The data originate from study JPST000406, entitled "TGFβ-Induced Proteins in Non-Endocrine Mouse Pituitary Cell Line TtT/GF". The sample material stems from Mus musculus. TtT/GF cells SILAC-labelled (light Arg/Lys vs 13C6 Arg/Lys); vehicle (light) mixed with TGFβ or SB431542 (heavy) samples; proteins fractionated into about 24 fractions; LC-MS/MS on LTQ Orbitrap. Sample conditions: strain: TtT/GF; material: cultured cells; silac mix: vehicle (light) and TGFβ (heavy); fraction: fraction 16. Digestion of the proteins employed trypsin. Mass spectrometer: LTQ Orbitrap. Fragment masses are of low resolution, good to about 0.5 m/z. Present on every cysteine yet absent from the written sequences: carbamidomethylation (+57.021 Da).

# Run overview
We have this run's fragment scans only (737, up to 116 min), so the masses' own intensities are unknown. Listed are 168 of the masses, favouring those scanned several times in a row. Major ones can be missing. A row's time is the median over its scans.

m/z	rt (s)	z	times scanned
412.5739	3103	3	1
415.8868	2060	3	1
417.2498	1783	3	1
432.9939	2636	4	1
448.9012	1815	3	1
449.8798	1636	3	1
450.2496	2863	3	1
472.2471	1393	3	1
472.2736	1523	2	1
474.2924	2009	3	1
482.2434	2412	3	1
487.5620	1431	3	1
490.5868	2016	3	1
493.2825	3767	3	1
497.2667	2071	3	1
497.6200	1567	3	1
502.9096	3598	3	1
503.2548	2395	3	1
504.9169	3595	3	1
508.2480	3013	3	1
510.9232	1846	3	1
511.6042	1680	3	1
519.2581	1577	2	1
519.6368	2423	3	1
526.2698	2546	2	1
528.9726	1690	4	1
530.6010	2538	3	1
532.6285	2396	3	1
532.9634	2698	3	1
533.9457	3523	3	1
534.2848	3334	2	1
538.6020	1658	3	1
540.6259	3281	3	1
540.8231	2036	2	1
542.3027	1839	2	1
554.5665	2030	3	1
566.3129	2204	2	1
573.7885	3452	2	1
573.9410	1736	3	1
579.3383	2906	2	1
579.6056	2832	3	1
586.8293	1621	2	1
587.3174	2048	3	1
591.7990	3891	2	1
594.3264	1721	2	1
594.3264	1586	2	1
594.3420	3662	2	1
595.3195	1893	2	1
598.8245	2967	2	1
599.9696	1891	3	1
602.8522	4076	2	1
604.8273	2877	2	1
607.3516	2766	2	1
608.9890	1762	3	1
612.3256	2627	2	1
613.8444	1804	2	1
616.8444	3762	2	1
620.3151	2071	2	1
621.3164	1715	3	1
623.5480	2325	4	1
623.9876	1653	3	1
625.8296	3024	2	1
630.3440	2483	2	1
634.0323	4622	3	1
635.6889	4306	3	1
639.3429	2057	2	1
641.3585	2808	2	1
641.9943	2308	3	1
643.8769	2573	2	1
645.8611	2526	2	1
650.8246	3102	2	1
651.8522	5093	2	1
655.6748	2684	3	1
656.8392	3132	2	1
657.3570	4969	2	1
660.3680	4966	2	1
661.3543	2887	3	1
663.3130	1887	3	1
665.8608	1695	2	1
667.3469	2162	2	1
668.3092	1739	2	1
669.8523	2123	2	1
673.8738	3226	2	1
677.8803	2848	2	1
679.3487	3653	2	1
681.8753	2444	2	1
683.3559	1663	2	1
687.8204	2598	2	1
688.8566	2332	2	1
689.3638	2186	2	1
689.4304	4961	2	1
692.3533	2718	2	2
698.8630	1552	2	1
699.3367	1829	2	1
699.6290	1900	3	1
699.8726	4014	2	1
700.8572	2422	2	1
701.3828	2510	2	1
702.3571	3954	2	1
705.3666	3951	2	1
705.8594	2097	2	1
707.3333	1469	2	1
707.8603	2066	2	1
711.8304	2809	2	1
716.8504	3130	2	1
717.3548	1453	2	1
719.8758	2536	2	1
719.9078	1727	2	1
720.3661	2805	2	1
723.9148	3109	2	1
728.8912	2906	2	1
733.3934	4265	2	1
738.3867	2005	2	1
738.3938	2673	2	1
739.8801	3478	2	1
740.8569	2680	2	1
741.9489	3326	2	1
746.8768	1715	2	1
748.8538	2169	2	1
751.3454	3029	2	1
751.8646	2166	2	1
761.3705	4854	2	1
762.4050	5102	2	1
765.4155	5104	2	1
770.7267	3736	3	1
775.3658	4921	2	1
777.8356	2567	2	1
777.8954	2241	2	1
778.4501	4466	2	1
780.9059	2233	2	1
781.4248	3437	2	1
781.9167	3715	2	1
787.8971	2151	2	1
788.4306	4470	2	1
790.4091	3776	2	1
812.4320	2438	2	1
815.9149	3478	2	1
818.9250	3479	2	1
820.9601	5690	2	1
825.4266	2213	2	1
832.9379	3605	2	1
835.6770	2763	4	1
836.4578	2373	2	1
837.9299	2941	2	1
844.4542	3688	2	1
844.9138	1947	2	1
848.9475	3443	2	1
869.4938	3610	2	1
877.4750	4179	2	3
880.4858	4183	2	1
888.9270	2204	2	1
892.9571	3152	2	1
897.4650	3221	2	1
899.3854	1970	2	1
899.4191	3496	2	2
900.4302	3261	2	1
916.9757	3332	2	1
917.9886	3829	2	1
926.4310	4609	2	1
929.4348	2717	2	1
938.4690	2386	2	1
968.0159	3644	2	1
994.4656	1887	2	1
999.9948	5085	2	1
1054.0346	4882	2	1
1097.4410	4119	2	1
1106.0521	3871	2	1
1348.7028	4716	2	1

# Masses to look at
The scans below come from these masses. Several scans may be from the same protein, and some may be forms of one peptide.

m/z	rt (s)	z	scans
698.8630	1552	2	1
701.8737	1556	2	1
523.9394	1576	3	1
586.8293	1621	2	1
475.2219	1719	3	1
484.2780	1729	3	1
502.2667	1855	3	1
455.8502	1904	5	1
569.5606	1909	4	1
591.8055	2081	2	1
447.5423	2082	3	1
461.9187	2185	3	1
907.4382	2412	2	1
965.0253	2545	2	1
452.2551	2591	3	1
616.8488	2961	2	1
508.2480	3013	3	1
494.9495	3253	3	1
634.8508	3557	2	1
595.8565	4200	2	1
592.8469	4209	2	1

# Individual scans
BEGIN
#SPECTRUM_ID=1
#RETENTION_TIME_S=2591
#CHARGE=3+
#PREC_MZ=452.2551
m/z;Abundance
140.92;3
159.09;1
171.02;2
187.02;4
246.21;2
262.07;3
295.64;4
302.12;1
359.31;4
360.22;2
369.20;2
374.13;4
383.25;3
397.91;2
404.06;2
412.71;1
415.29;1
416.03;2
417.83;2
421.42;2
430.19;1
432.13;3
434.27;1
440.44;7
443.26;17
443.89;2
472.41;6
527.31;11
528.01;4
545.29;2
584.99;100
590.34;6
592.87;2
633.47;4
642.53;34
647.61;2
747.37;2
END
Candidates: {"ADDGR(+6)PFPQVIK(+6)": 0.99}
Protein: Fructose-bisphosphate aldolase A (Aldoa, P05064)
Annotation:
ion	m/z
b2	187.02
y5++	295.64
b7-H2O++	374.13
b7++	383.25
y9++	527.31
b10++	545.29
y10++	584.99
y5	590.34
y11-H2O++	633.47
y11++	642.53

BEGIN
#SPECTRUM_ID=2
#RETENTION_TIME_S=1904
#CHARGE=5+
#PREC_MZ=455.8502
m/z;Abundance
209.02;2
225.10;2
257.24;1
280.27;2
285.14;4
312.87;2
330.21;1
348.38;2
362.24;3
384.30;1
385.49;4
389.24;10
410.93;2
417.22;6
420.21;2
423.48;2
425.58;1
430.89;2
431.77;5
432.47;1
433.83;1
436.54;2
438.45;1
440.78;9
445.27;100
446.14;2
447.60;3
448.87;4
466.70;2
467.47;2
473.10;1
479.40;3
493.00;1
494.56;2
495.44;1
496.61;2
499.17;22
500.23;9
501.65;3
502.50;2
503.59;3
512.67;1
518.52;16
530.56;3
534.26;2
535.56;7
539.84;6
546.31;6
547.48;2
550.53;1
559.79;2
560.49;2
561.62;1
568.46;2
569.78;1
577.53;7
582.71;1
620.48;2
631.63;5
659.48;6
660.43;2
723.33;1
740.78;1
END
Candidates: {"HFVDSHHQK(+6)PVNAIIEHVR(+6)": 0.99}
Protein: Staphylococcal nuclease domain-containing protein 1 (Snd1, Q78PY7)
Annotation:
ion	m/z
y2	280.27
b2	285.14
b6++	362.24
y3	417.22
y8++	479.40
b4	499.17
b4 13C	500.23
y13+++	518.52
y4	546.31
y4 13C	547.48
y5	659.48
y5 13C	660.43

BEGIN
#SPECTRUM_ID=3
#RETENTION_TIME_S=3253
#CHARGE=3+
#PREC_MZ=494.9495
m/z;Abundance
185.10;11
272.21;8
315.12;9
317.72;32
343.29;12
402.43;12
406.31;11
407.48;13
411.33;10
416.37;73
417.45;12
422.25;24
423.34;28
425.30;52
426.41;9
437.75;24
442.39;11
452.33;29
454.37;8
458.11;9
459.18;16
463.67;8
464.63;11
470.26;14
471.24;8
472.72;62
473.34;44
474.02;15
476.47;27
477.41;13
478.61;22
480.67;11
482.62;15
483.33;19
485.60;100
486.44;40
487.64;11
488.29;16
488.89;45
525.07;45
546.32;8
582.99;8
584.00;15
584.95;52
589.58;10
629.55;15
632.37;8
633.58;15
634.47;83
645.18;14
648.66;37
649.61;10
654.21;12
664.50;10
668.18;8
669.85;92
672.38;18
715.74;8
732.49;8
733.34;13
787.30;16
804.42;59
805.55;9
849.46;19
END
Candidates: {"GSGLGLHGAVPDIGVK(+6)": 0.98}
Protein: AHNAK nucleoprotein (Ahnak, E9Q616)
Annotation:
ion	m/z
b4	315.12
y6++	317.72
b10-H2O++	416.37
y4	422.25
b10++	425.30
b11++	474.02
precursor-H2O+++	488.89
y12++	584.95
y6	634.47
y14++	669.85
b9-H2O	732.49
y7	733.34
y8	804.42
y8 13C	805.55
b10	849.46

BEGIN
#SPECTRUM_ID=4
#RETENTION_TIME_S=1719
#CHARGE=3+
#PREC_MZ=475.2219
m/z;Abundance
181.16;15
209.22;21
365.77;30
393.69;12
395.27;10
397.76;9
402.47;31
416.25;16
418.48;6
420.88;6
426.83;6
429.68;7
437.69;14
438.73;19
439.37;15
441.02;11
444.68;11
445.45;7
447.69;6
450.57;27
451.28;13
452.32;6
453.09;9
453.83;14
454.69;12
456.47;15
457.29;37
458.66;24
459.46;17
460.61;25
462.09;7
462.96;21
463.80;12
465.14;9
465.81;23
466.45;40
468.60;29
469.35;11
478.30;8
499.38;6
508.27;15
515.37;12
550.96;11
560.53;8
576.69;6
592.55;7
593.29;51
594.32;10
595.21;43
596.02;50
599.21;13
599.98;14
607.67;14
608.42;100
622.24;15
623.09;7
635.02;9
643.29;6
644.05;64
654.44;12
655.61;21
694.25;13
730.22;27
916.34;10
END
Candidates: {"HAWIWHDCHR(+6)": 0.99}
Protein: Lysyl oxidase homolog 2 (Loxl2, P58022)
Annotation:
ion	m/z
y1	181.16
b2	209.22
y5++	365.77
b3	395.27
b6++	416.25
y9+++	429.68
y6++	458.66
precursor-H2O+++	469.35
y3	478.30
b4	508.27
y7++	515.37
y4	593.29
y4 13C	594.32
y8++	608.42
b9++	622.24
y9++	644.05
y6	916.34

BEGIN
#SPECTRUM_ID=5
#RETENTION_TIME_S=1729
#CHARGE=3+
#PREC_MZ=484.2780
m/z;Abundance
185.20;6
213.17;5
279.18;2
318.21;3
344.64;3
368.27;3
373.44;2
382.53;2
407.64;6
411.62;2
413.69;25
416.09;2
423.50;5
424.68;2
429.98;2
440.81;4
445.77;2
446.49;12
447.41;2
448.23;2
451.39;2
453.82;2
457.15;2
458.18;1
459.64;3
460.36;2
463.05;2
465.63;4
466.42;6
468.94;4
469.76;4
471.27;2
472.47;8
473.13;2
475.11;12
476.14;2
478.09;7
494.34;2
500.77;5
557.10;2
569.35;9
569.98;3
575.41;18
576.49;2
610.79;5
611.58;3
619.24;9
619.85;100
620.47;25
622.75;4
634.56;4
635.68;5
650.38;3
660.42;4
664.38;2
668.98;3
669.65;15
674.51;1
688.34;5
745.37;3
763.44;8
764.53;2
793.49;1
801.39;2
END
Candidates: {"IVTHAQLLEQHR(+6)": 0.99}
Protein: Multifunctional protein CAD (Cad, B2RQC6)
Annotation:
ion	m/z
a2	185.20
b2	213.17
y2	318.21
y10+++	413.69
y3 or y11+++	446.49
y8++	500.77
y9++	569.35
y4	575.41
y4 13C	576.49
y10++	619.85
b6	650.38
y11++	669.65
y5	688.34
b7	763.44
b7 13C	764.53

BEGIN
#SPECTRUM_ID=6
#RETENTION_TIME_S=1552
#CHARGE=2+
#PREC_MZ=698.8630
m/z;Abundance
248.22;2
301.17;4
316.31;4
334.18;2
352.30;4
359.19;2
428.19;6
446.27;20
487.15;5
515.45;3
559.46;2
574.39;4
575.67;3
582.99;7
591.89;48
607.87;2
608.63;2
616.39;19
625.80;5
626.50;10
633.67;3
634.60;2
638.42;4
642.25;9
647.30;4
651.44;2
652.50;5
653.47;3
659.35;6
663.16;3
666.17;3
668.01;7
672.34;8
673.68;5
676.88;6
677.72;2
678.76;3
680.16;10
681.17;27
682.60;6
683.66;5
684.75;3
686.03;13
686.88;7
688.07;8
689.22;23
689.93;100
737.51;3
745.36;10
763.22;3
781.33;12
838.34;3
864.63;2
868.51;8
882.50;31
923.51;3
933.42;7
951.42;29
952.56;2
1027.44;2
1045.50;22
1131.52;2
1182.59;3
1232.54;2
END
Candidates: {"LTHYHEGLPTTK": 0.99}
Protein: Procollagen-lysine,2-oxoglutarate 5-dioxygenase 1 (Plod1, Q9R0E2)
Annotation:
ion	m/z
y2	248.22
b3-H2O	334.18
b3	352.30
y4-H2O	428.19
y4	446.27
a4	487.15
y10++	591.89
y6	616.39
y11++	642.25
precursor-H2O++	689.93
y7	745.36
b6	781.33
b7	838.34
y8	882.50
a8	923.51
b8-H2O	933.42
b8	951.42
b8 13C	952.56
y9-H2O	1027.44
y9	1045.50
b10-H2O	1131.52
y10	1182.59
b11-H2O	1232.54

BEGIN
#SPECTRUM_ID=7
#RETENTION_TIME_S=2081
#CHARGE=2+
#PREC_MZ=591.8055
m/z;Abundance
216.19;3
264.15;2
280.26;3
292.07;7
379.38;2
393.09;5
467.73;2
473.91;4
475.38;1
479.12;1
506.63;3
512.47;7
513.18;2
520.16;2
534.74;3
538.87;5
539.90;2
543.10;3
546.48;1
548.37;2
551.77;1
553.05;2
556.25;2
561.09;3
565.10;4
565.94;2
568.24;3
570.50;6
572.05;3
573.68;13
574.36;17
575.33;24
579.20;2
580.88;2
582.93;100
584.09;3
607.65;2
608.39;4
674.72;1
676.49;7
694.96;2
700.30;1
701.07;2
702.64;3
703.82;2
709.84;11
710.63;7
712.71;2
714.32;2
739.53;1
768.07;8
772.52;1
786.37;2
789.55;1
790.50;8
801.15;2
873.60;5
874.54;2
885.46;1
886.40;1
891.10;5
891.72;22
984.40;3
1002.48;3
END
Candidates: {"CMTNTPVVVR(+6)": 0.99}
Protein: Pyrroline-5-carboxylate reductase 1, mitochondrial (Pycr1, Q922W5) (or a close relative)
Annotation:
ion	m/z
a2	264.15
y2	280.26
b2	292.07
b3	393.09
y5	575.33
precursor-H2O++	582.93
y6	676.49
b7-H2O	786.37
y7	790.50
y8-H2O	873.60
y8	891.72
b9-H2O	984.40
b9	1002.48

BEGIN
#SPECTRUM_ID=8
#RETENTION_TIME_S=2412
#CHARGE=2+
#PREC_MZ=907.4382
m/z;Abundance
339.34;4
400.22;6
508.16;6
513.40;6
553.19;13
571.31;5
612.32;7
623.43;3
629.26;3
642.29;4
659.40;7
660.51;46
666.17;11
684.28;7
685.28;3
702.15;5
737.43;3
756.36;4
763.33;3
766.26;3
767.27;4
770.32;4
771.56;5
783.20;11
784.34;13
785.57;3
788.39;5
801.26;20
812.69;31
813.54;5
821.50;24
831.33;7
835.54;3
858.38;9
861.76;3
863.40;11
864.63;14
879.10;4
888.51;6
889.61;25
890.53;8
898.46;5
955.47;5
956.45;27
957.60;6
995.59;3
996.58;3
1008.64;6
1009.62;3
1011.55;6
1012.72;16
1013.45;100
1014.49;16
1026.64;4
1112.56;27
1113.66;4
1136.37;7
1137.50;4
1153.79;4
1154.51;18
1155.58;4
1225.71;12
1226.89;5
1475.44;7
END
Candidates: {"GDQCQLVGPAQPSHWK(+6)": 0.99}
Protein: Plectin (Plec, Q9QXS1)
Annotation:
ion	m/z
y5-H2O	642.29
y5	660.51
b6-H2O	684.28
b6	702.15
y6-H2O	770.32
b7-H2O	783.20
b7-NH3	784.34
y6	788.39
b7	801.26
y14-H2O++	812.69
y14++	821.50
b8	858.38
precursor-H2O++	898.46
b9	955.47
y8	956.45
y8 13C	957.60
y9	1013.45
y9 13C	1014.49
y10	1112.56
y10 13C	1113.66
b11	1154.51
b11 13C	1155.58
y11	1225.71
y11 13C	1226.89

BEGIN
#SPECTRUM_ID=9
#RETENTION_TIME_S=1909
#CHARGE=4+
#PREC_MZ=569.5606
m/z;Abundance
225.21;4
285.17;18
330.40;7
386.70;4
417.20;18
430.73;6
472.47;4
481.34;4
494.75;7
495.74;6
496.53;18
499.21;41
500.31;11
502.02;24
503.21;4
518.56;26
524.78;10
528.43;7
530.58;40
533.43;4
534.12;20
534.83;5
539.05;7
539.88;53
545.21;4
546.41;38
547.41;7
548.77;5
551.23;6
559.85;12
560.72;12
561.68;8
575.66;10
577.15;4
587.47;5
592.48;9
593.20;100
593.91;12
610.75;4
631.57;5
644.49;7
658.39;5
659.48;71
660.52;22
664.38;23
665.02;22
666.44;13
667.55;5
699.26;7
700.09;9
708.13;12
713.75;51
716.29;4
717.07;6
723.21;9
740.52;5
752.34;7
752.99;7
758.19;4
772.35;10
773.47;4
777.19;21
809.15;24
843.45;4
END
The same neutral mass as scan 2, at another charge and at about the same time. Recurring here: scan 2's b2, b4, y3, y4, y5 and y13+++.
Candidates: {"HFVDSHHQK(+6)PVNAIIEHVR(+6)": 0.99}
Protein: Staphylococcal nuclease domain-containing protein 1 (Snd1, Q78PY7)
Annotation:
ion	m/z
b2	285.17
y3	417.20
b4	499.21
b4 13C	500.31
y13+++	518.56
b14+++	539.88
y4	546.41
y4 13C	547.41
y15+++	593.20
y11++	644.49
y5	659.48
y5 13C	660.52
y18+++	713.75
b12++	717.07
b6	723.21
y6	772.35
y6 13C	773.47
y13++	777.19
b14++	809.15
y7	843.45

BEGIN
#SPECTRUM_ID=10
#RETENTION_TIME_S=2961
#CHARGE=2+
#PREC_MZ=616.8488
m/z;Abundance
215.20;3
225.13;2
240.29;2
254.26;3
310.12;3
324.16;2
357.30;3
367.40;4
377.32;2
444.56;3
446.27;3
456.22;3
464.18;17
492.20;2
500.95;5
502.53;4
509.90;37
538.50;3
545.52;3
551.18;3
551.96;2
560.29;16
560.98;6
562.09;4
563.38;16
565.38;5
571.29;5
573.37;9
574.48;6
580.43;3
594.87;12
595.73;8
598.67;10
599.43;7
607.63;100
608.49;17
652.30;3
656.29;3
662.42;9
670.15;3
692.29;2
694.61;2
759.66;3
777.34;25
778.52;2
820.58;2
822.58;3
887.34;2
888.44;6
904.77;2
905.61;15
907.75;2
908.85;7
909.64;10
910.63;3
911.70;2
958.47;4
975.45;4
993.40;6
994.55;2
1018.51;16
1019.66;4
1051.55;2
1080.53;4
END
Candidates: {"ITLQDVVSHSK(+6)": 0.99}
Protein: Ras GTPase-activating-like protein IQGAP1 (Iqgap1, Q9JKF1)
Annotation:
ion	m/z
b2	215.20
y2	240.29
b3-H2O	310.12
y3	377.32
y4-H2O	446.27
b4	456.22
y4	464.18
y9++	509.90
y10++	560.29
y5	563.38
b5	571.29
precursor-H2O++	607.63
b6-H2O	652.30
y6	662.42
y7	777.34
y7 13C	778.52
y8-H2O	887.34
y8-NH3	888.44
y8	905.61
b9-H2O	975.45
b9	993.40
b9 13C	994.55
y9	1018.51
y9 13C	1019.66
b10	1080.53

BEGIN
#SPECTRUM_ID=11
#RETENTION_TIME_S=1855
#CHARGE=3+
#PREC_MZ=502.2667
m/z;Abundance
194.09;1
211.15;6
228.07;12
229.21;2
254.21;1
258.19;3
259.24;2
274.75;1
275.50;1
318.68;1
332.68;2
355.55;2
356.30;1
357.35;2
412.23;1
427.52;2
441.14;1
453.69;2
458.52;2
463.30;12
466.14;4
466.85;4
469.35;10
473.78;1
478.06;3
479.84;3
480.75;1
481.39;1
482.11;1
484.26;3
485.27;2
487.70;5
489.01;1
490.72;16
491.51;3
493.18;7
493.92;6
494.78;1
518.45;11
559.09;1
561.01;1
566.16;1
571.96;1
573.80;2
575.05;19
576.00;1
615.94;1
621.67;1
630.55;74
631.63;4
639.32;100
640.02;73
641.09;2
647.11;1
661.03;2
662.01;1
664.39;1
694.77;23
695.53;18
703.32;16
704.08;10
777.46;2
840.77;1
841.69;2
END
Candidates: {"VQELGHGCSALVTK(+6)": 0.99}
Protein: Talin-1 (Tln1, P26039)
Annotation:
ion	m/z
b2-NH3	211.15
b2	228.07
y4	466.14
y13+++	469.35
y10++	518.45
y11++	575.05
y12-H2O++	630.55
y12++	639.32
y13-H2O++ or y13-NH3++	694.77
y13++ or b7-H2O	703.32

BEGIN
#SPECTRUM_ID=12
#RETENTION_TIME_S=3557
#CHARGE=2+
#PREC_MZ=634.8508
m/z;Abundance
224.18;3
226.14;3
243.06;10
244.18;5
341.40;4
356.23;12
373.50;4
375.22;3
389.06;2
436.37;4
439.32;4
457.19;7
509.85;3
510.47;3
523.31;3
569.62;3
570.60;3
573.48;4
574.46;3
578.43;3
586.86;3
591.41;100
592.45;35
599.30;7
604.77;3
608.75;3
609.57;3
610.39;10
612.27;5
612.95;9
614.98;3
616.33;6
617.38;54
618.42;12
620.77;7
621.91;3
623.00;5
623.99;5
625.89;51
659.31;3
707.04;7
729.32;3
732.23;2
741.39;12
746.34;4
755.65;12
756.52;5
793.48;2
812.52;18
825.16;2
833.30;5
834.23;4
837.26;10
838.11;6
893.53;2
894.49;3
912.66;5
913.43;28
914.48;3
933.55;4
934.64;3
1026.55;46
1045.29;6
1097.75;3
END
Candidates: {"NQLTAMSSVLAK(+6)": 0.99}
Protein: Eukaryotic translation initiation factor 3 subunit A (Eif3a, P23116)
Annotation:
ion	m/z
y2	224.18
b2-NH3	226.14
b2	243.06
b3	356.23
y4	436.37
b4-H2O	439.32
b4	457.19
y5	523.31
y6	610.39
precursor-H2O++	625.89
b6	659.31
b7-NH3	729.32
y7	741.39
b7	746.34
y8	812.52
b8	833.30
y9	913.43
y10	1026.55

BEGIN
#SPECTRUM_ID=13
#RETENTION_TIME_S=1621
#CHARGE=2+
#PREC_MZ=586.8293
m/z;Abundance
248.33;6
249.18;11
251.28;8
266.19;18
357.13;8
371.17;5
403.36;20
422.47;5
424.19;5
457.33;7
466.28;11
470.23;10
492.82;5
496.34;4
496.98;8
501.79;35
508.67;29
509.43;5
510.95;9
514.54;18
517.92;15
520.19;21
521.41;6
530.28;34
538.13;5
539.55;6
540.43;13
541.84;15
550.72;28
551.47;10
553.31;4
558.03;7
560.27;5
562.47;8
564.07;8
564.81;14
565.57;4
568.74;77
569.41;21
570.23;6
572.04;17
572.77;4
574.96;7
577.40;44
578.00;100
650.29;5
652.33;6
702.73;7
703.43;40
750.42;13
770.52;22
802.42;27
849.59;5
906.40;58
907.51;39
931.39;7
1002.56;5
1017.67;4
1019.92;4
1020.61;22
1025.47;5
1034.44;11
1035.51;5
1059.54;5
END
Candidates: {"IGAEVYHHLK(+6)": 0.99}
Protein: Beta-enolase (Eno3, P21550)
Annotation:
ion	m/z
y2-H2O	248.33
y2-NH3	249.18
y2	266.19
b4	371.17
y3	403.36
y7++	466.28
b5	470.23
y8++	501.79
b9++	510.95
y9++	530.28
y4	540.43
precursor-H2O++	578.00
y5	703.43
b7	770.52
y6	802.42
b9	1020.61
y9	1059.54

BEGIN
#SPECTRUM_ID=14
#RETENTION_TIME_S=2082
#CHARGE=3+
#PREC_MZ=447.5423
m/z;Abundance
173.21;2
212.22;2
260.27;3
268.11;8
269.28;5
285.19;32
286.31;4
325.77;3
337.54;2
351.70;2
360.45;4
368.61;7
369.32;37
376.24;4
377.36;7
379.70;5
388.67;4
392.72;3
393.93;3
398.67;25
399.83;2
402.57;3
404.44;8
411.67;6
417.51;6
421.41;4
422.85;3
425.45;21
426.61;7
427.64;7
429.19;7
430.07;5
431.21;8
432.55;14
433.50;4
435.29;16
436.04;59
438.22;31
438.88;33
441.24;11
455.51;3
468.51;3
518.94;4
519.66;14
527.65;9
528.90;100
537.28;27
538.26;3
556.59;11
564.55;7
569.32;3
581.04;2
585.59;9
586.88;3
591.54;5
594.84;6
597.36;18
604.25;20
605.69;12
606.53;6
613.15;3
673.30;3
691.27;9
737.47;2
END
Candidates: none found

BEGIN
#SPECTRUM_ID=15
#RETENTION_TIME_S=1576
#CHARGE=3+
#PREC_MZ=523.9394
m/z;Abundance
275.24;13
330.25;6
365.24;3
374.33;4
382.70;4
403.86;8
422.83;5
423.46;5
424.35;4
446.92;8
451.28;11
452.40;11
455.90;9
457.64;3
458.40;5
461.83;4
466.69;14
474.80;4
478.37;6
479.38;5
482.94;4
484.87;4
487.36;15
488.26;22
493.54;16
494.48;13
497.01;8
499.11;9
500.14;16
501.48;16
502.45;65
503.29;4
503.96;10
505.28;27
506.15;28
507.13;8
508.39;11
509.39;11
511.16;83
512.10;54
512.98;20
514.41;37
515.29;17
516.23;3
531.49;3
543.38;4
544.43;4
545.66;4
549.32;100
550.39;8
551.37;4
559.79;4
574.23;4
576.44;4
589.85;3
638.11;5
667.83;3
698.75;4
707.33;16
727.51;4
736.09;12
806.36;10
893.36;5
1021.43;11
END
Candidates: {"VGGAEHSPASQPSLAR(+6)": 0.99}
Protein: Lipase maturation factor 1 (Lmf1, Q3U3R4)
Annotation:
ion	m/z
y5++	275.24
y3	365.24
b9++	403.86
y9++	466.69
y10-H2O++	501.48
b11-H2O++	502.45
b11++	511.16
y5	549.32
y5 13C	550.39
b12++	559.79
y14++	707.33
y15++	736.09
b9	806.36
b10	893.36
b11	1021.43

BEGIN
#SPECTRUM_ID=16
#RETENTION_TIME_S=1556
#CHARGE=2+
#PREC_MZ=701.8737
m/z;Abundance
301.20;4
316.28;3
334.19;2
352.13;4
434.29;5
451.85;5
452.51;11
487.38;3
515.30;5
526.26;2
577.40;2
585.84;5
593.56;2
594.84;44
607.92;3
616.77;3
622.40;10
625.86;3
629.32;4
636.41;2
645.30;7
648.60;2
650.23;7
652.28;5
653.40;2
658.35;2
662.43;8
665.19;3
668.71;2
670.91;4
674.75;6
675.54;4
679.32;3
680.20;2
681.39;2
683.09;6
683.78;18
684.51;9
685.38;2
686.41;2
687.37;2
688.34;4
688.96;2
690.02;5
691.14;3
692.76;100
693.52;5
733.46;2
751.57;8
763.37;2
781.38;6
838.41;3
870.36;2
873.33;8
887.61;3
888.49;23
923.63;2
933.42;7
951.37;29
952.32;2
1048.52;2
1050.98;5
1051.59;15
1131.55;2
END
Compared with scan 6, this peptide measures about 6.02 Da heavier. Shared peaks include scan 6's b3, b6, b7 and b8. Moved by the same mass, divided by the ion's charge: scan 6's y6 to 622.40, y7 to 751.57, y8 to 888.49, y9 to 1051.59, y10++ to 594.84.
Candidates: {"LTHYHEGLPTTK(+6)": 0.99}
Protein: Procollagen-lysine,2-oxoglutarate 5-dioxygenase 1 (Plod1, Q9R0E2)
Annotation:
ion	m/z
b3-H2O	334.19
b3	352.13
y4-H2O	434.29
a4	487.38
b4	515.30
y10++	594.84
y6	622.40
y11++	645.30
b5	652.28
b5 13C	653.40
precursor-H2O++	692.76
y7-H2O	733.46
y7	751.57
b6-H2O	763.37
b6	781.38
b7	838.41
y8	888.49
b8-H2O	933.42
b8	951.37
b8 13C	952.32
b9	1048.52
y9	1051.59
b10-H2O	1131.55

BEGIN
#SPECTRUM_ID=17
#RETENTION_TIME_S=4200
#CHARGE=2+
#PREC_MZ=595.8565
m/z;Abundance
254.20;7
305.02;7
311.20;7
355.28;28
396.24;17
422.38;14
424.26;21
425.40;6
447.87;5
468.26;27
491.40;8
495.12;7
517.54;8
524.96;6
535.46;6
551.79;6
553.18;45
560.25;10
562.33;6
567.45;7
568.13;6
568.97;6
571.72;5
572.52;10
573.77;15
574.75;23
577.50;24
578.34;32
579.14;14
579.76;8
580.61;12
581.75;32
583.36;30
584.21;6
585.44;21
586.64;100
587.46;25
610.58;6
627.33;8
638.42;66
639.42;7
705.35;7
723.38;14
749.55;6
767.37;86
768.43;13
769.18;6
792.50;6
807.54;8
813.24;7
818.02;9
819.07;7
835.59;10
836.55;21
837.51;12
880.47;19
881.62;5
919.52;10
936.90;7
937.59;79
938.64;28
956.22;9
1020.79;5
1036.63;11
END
Candidates: {"GPVGLEGLLTTK(+6)": 0.99}
Protein: Delta-1-pyrroline-5-carboxylate synthase (Aldh18a1, Q9Z110)
Annotation:
ion	m/z
b4	311.20
y3	355.28
a5	396.24
b5	424.26
b5 13C	425.40
y4	468.26
b6	553.18
y11++	567.45
precursor-H2O++	586.64
y6	638.42
y6 13C	639.42
b8-H2O	705.35
b8	723.38
y7-H2O	749.55
y7	767.37
y7 13C	768.43
b9	836.55
b9 13C	837.51
y8	880.47
y8 13C	881.62
b10-H2O or y9-H2O	919.52
y9	937.59
y9 13C	938.64
y10	1036.63

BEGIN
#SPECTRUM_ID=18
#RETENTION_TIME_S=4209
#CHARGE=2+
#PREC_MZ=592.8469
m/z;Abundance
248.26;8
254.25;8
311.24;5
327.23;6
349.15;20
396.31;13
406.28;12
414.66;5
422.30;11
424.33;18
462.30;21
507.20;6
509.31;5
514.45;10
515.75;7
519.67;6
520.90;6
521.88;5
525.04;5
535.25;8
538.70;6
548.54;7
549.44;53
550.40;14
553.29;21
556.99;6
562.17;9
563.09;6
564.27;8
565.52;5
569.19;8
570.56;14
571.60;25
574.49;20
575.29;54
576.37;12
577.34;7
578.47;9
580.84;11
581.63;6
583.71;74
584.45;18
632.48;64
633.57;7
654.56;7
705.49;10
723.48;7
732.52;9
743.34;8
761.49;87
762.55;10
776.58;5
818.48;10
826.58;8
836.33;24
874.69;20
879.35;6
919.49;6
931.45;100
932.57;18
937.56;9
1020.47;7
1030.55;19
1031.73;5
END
Against scan 17, this peptide measures about 6.02 Da lighter. Shared peaks include that scan's b4, b5, b6, b8 and b9. Moved by the same mass: that scan's y3 to 349.15, y4 to 462.30, y6 to 632.48, y7 to 761.49, y8 to 874.69.
Candidates: {"GPVGLEGLLTTK": 0.99}
Protein: Delta-1-pyrroline-5-carboxylate synthase (Aldh18a1, Q9Z110)
Annotation:
ion	m/z
y2	248.26
b3	254.25
b4	311.24
y3	349.15
a5	396.31
b5-H2O	406.28
b5	424.33
y4	462.30
y10++	515.75
b6-H2O	535.25
b6	553.29
y5	575.29
y5 13C	576.37
precursor-H2O++	583.71
y6	632.48
y6 13C	633.57
b8-H2O	705.49
b8	723.48
y7-H2O	743.34
y7	761.49
y7 13C	762.55
b9-H2O	818.48
b9	836.33
y8	874.69
b10-H2O	919.49
y9	931.45
y9 13C	932.57
b10	937.56
b11-H2O	1020.47
y10	1030.55
y10 13C	1031.73

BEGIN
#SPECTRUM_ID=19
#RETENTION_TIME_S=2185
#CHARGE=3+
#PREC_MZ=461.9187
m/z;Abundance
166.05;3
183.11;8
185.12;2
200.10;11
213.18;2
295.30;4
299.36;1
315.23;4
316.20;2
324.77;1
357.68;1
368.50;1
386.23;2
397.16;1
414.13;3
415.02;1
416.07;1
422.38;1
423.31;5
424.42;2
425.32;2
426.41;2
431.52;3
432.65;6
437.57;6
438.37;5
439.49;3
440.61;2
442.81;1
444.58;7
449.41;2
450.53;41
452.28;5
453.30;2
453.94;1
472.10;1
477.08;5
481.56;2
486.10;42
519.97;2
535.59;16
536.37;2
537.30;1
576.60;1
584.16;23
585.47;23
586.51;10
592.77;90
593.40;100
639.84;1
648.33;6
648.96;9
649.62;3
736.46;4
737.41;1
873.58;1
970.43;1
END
Candidates: {"AQDVPHSLLQGGR(+6)": 0.99}
Protein: Nestin (Nes, Q6P5H2)
Annotation:
ion	m/z
b2-NH3	183.11
b2	200.10
y3	295.30
b3	315.23
b4	414.13
y4	423.31
y4 13C	424.42
y8++	437.57
b9++	481.56
y9++	486.10
y10++	535.59
y11-H2O++ or y11-NH3++	584.16
y11++	592.77
b6	648.33
y6	649.62
y7	736.46
y7 13C	737.41

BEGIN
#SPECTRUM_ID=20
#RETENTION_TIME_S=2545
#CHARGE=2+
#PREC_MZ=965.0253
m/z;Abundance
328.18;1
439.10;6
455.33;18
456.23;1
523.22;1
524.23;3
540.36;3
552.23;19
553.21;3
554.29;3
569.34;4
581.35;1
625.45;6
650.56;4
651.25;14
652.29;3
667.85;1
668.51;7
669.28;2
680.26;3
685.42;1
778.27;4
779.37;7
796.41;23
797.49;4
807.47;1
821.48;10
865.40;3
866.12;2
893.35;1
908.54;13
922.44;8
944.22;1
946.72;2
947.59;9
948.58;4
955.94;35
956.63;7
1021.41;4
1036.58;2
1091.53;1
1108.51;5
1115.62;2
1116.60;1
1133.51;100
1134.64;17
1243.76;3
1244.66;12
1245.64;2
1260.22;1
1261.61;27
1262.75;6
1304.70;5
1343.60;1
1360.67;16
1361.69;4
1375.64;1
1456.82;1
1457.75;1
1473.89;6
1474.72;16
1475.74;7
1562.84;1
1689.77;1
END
Candidates: {"VASPANVGTLHTLSRYSR": 0.25}
Annotation:
ion	m/z
b6	540.36
y4	581.35
y5-NH3	651.25
y5-NH3 13C	652.29
b9-H2O	779.37
y7-NH3	865.40
precursor-H2O++	955.94
b13-H2O	1243.76
b13-NH3	1244.66
b13-NH3 13C	1245.64
b13	1261.61
b13 13C	1262.75

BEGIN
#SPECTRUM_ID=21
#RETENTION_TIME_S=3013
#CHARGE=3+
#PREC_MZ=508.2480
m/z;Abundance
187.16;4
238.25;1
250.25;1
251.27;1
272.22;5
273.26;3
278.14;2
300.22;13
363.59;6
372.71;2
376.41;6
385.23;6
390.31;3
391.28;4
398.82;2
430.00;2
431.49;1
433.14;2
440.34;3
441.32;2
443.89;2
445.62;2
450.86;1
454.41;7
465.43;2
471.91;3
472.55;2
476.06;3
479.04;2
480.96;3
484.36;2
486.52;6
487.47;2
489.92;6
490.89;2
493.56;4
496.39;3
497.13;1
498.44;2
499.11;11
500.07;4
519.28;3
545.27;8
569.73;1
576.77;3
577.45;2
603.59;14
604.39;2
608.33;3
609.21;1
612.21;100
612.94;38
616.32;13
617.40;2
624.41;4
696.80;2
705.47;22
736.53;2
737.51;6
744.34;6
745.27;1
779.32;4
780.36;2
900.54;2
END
Candidates: {"LWADHGVQACFGR(+6)": 0.99}
Protein: Guanine nucleotide-binding protein G(i) subunit alpha-2 (Gnai2, P08752)
Annotation:
ion	m/z
a2	272.22
b2	300.22
y3	385.23
b7++	390.31
b8++	454.41
b9++	489.92
y9++	519.28
y4	545.27
y10++	576.77
y11-H2O++	603.59
y11++	612.21
y5	616.32
y5 13C	617.40
y12++	705.47
y6	744.34
y6 13C	745.27
b7	779.32
b7 13C	780.36

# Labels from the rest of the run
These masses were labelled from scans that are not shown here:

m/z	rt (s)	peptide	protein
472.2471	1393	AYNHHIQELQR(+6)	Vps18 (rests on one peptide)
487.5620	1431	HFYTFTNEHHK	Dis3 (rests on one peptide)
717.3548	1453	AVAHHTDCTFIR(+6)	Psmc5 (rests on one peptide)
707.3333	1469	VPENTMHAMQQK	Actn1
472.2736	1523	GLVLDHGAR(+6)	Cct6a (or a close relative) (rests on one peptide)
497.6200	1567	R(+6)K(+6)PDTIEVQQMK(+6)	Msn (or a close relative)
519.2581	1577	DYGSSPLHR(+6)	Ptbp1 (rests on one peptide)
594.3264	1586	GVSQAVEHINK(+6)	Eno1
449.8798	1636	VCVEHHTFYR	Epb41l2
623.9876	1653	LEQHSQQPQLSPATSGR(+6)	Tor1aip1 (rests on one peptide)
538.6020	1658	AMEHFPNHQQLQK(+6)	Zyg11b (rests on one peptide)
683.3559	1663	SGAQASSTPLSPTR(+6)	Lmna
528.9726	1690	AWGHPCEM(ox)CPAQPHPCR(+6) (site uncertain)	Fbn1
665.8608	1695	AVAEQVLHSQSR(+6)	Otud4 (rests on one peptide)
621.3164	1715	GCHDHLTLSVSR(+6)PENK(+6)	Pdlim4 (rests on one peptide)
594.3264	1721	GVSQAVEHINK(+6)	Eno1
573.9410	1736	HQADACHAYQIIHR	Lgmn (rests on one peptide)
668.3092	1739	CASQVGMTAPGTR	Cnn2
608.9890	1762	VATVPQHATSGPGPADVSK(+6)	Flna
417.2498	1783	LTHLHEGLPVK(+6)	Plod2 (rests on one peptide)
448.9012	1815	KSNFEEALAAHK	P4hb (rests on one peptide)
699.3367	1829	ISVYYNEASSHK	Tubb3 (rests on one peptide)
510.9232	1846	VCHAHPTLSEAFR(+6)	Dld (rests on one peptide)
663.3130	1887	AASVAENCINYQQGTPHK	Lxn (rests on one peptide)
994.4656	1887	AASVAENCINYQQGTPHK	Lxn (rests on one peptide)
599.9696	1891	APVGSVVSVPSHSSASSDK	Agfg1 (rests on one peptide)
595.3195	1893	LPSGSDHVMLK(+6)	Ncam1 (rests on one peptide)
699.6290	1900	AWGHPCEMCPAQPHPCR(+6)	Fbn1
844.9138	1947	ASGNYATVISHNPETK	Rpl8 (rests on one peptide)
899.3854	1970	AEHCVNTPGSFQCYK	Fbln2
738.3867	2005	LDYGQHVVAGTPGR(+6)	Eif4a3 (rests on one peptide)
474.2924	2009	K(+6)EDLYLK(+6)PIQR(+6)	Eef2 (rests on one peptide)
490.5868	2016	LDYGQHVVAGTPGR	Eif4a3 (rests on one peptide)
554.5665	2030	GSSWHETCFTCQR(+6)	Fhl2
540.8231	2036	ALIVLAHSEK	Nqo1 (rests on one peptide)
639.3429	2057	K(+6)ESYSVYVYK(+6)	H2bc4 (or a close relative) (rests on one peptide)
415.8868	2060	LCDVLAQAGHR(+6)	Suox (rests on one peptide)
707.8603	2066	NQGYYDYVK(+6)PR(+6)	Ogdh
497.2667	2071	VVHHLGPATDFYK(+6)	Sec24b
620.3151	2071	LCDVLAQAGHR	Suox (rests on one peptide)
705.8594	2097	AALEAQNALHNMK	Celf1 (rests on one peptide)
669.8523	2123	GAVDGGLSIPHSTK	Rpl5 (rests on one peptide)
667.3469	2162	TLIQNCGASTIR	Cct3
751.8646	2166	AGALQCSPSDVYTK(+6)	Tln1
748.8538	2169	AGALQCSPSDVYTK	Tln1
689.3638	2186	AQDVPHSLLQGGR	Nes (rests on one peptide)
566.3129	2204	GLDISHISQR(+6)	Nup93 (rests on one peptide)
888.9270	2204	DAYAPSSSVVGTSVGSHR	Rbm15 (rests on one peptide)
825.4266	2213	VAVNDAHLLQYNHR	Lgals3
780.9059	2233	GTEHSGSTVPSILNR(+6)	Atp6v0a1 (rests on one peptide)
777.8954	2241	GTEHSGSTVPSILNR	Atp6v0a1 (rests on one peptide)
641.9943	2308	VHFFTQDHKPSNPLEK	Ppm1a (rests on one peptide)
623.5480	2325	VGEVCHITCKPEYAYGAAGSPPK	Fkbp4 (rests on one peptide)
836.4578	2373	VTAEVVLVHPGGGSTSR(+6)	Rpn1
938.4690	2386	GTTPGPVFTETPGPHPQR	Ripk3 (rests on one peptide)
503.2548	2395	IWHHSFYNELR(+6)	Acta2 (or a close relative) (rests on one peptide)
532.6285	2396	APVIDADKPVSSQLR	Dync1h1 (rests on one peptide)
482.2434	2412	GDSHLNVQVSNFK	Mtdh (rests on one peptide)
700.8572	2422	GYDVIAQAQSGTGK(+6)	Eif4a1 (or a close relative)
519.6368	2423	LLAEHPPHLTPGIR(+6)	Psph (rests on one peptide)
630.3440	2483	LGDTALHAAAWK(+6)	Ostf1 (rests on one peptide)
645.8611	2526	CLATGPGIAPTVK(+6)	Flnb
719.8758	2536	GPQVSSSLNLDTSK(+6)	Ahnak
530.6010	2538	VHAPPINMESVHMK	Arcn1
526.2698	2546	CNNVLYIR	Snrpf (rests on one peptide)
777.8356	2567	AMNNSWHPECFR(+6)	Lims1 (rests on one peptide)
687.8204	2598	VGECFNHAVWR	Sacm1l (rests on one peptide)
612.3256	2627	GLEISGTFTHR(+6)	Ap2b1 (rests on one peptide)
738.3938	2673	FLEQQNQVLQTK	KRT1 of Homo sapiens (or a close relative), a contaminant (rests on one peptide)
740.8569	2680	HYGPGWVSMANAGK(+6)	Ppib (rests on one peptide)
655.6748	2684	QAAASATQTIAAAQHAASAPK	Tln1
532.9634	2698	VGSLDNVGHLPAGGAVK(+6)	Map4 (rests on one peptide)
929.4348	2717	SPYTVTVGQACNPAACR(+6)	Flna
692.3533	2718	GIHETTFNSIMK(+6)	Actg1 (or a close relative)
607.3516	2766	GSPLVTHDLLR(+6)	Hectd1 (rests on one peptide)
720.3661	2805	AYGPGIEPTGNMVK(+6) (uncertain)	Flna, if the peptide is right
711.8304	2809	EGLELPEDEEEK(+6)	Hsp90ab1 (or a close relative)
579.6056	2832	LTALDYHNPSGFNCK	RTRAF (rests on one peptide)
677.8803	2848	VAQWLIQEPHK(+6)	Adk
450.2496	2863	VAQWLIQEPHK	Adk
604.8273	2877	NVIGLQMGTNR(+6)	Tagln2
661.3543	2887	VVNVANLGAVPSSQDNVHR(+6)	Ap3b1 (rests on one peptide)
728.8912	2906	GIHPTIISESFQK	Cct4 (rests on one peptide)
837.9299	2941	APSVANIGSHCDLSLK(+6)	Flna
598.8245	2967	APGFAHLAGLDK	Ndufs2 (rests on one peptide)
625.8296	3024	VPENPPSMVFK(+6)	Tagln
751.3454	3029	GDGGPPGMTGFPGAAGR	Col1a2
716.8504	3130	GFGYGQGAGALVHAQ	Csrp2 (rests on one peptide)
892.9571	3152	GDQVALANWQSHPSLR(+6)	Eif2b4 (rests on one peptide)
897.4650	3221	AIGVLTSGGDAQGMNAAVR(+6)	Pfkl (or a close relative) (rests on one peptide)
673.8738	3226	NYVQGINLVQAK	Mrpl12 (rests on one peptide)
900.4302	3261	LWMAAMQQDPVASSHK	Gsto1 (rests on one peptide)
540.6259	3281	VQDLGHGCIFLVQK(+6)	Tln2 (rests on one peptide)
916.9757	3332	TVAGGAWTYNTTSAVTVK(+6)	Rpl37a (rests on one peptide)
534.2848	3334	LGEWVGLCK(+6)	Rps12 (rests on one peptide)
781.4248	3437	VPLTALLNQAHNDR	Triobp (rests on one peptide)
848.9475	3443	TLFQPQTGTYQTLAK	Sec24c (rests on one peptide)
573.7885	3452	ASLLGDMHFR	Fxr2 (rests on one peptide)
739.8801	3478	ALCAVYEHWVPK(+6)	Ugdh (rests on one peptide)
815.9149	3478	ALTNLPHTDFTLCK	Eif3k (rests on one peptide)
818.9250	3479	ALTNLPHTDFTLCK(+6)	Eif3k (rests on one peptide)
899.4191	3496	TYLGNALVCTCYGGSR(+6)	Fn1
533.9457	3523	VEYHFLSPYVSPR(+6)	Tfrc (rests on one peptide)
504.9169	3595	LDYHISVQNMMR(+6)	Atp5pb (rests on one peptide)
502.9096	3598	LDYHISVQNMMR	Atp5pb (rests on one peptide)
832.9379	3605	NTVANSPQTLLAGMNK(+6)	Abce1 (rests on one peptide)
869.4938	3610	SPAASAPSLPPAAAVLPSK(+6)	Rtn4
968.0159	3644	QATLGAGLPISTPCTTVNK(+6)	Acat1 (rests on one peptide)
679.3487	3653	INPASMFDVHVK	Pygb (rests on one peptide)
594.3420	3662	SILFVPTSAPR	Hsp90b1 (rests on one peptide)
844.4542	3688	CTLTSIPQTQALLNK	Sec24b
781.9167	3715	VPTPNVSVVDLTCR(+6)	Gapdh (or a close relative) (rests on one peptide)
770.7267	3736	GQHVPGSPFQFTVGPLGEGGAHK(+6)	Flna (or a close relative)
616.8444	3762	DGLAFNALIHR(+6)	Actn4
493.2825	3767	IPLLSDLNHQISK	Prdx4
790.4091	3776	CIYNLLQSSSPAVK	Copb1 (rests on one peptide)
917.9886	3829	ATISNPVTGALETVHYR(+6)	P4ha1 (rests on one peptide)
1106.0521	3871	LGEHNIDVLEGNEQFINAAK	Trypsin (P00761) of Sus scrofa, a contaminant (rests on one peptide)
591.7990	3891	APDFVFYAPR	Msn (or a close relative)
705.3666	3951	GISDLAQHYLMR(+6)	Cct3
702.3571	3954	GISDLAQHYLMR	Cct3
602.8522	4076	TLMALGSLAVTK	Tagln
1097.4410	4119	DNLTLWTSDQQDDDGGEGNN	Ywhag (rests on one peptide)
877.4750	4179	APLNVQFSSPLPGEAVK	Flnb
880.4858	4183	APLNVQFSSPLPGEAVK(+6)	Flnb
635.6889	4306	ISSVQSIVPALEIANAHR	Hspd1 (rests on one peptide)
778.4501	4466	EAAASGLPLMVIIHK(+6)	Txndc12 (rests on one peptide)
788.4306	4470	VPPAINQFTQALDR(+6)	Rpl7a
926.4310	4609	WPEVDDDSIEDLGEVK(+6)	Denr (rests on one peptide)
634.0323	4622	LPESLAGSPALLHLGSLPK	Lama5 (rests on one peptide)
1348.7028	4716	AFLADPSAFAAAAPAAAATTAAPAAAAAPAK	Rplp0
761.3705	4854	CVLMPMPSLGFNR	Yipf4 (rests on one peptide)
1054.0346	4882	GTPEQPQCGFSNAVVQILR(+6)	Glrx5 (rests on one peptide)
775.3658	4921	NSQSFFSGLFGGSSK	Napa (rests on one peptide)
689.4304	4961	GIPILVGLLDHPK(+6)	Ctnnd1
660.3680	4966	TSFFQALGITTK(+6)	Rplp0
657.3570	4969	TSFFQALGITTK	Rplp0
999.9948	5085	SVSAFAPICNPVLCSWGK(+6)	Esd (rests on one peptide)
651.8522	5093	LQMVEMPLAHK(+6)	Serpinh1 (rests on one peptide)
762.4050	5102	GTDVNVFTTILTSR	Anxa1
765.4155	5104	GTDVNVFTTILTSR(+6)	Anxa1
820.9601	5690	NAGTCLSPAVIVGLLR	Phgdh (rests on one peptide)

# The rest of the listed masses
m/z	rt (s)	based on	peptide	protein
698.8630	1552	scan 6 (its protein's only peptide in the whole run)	LTHYHEGLPTTK	Plod1 (rests on one peptide)
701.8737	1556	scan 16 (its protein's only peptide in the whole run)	LTHYHEGLPTTK(+6)	Plod1 (rests on one peptide)
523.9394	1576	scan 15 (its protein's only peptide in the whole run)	VGGAEHSPASQPSLAR(+6)	Lmf1 (rests on one peptide)
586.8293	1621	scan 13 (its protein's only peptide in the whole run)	IGAEVYHHLK(+6)	Eno3 (rests on one peptide)
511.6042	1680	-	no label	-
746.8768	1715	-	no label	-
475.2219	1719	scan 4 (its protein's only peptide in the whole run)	HAWIWHDCHR(+6)	Loxl2 (rests on one peptide)
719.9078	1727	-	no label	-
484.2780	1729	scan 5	IVTHAQLLEQHR(+6)	Cad
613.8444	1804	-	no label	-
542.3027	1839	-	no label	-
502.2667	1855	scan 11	VQELGHGCSALVTK(+6)	Tln1
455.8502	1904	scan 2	HFVDSHHQK(+6)PVNAIIEHVR(+6)	Snd1
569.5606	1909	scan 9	HFVDSHHQK(+6)PVNAIIEHVR(+6)	Snd1
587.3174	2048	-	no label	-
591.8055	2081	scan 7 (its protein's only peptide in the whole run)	CMTNTPVVVR(+6)	Pycr1 (or a close relative) (rests on one peptide)
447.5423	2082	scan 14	no label	-
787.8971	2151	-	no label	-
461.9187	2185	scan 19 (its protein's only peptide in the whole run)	AQDVPHSLLQGGR(+6)	Nes (rests on one peptide)
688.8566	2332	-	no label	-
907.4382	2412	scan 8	GDQCQLVGPAQPSHWK(+6)	Plec
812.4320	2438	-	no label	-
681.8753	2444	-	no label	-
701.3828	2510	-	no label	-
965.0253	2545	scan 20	VASPANVGTLHTLSRYSR (only a guess)	-
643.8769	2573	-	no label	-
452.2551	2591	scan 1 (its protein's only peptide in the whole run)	ADDGR(+6)PFPQVIK(+6)	Aldoa (rests on one peptide)
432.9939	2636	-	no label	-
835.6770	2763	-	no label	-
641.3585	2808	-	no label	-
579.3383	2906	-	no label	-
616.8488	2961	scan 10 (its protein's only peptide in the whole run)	ITLQDVVSHSK(+6)	Iqgap1 (rests on one peptide)
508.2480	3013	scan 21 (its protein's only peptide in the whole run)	LWADHGVQACFGR(+6)	Gnai2 (rests on one peptide)
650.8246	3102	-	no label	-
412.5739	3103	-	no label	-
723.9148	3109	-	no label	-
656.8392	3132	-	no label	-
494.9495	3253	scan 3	GSGLGLHGAVPDIGVK(+6)	Ahnak
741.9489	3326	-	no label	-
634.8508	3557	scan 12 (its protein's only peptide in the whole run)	NQLTAMSSVLAK(+6)	Eif3a (rests on one peptide)
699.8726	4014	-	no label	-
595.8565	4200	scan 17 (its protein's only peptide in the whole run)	GPVGLEGLLTTK(+6)	Aldh18a1 (rests on one peptide)
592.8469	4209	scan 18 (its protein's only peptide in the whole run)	GPVGLEGLLTTK	Aldh18a1 (rests on one peptide)
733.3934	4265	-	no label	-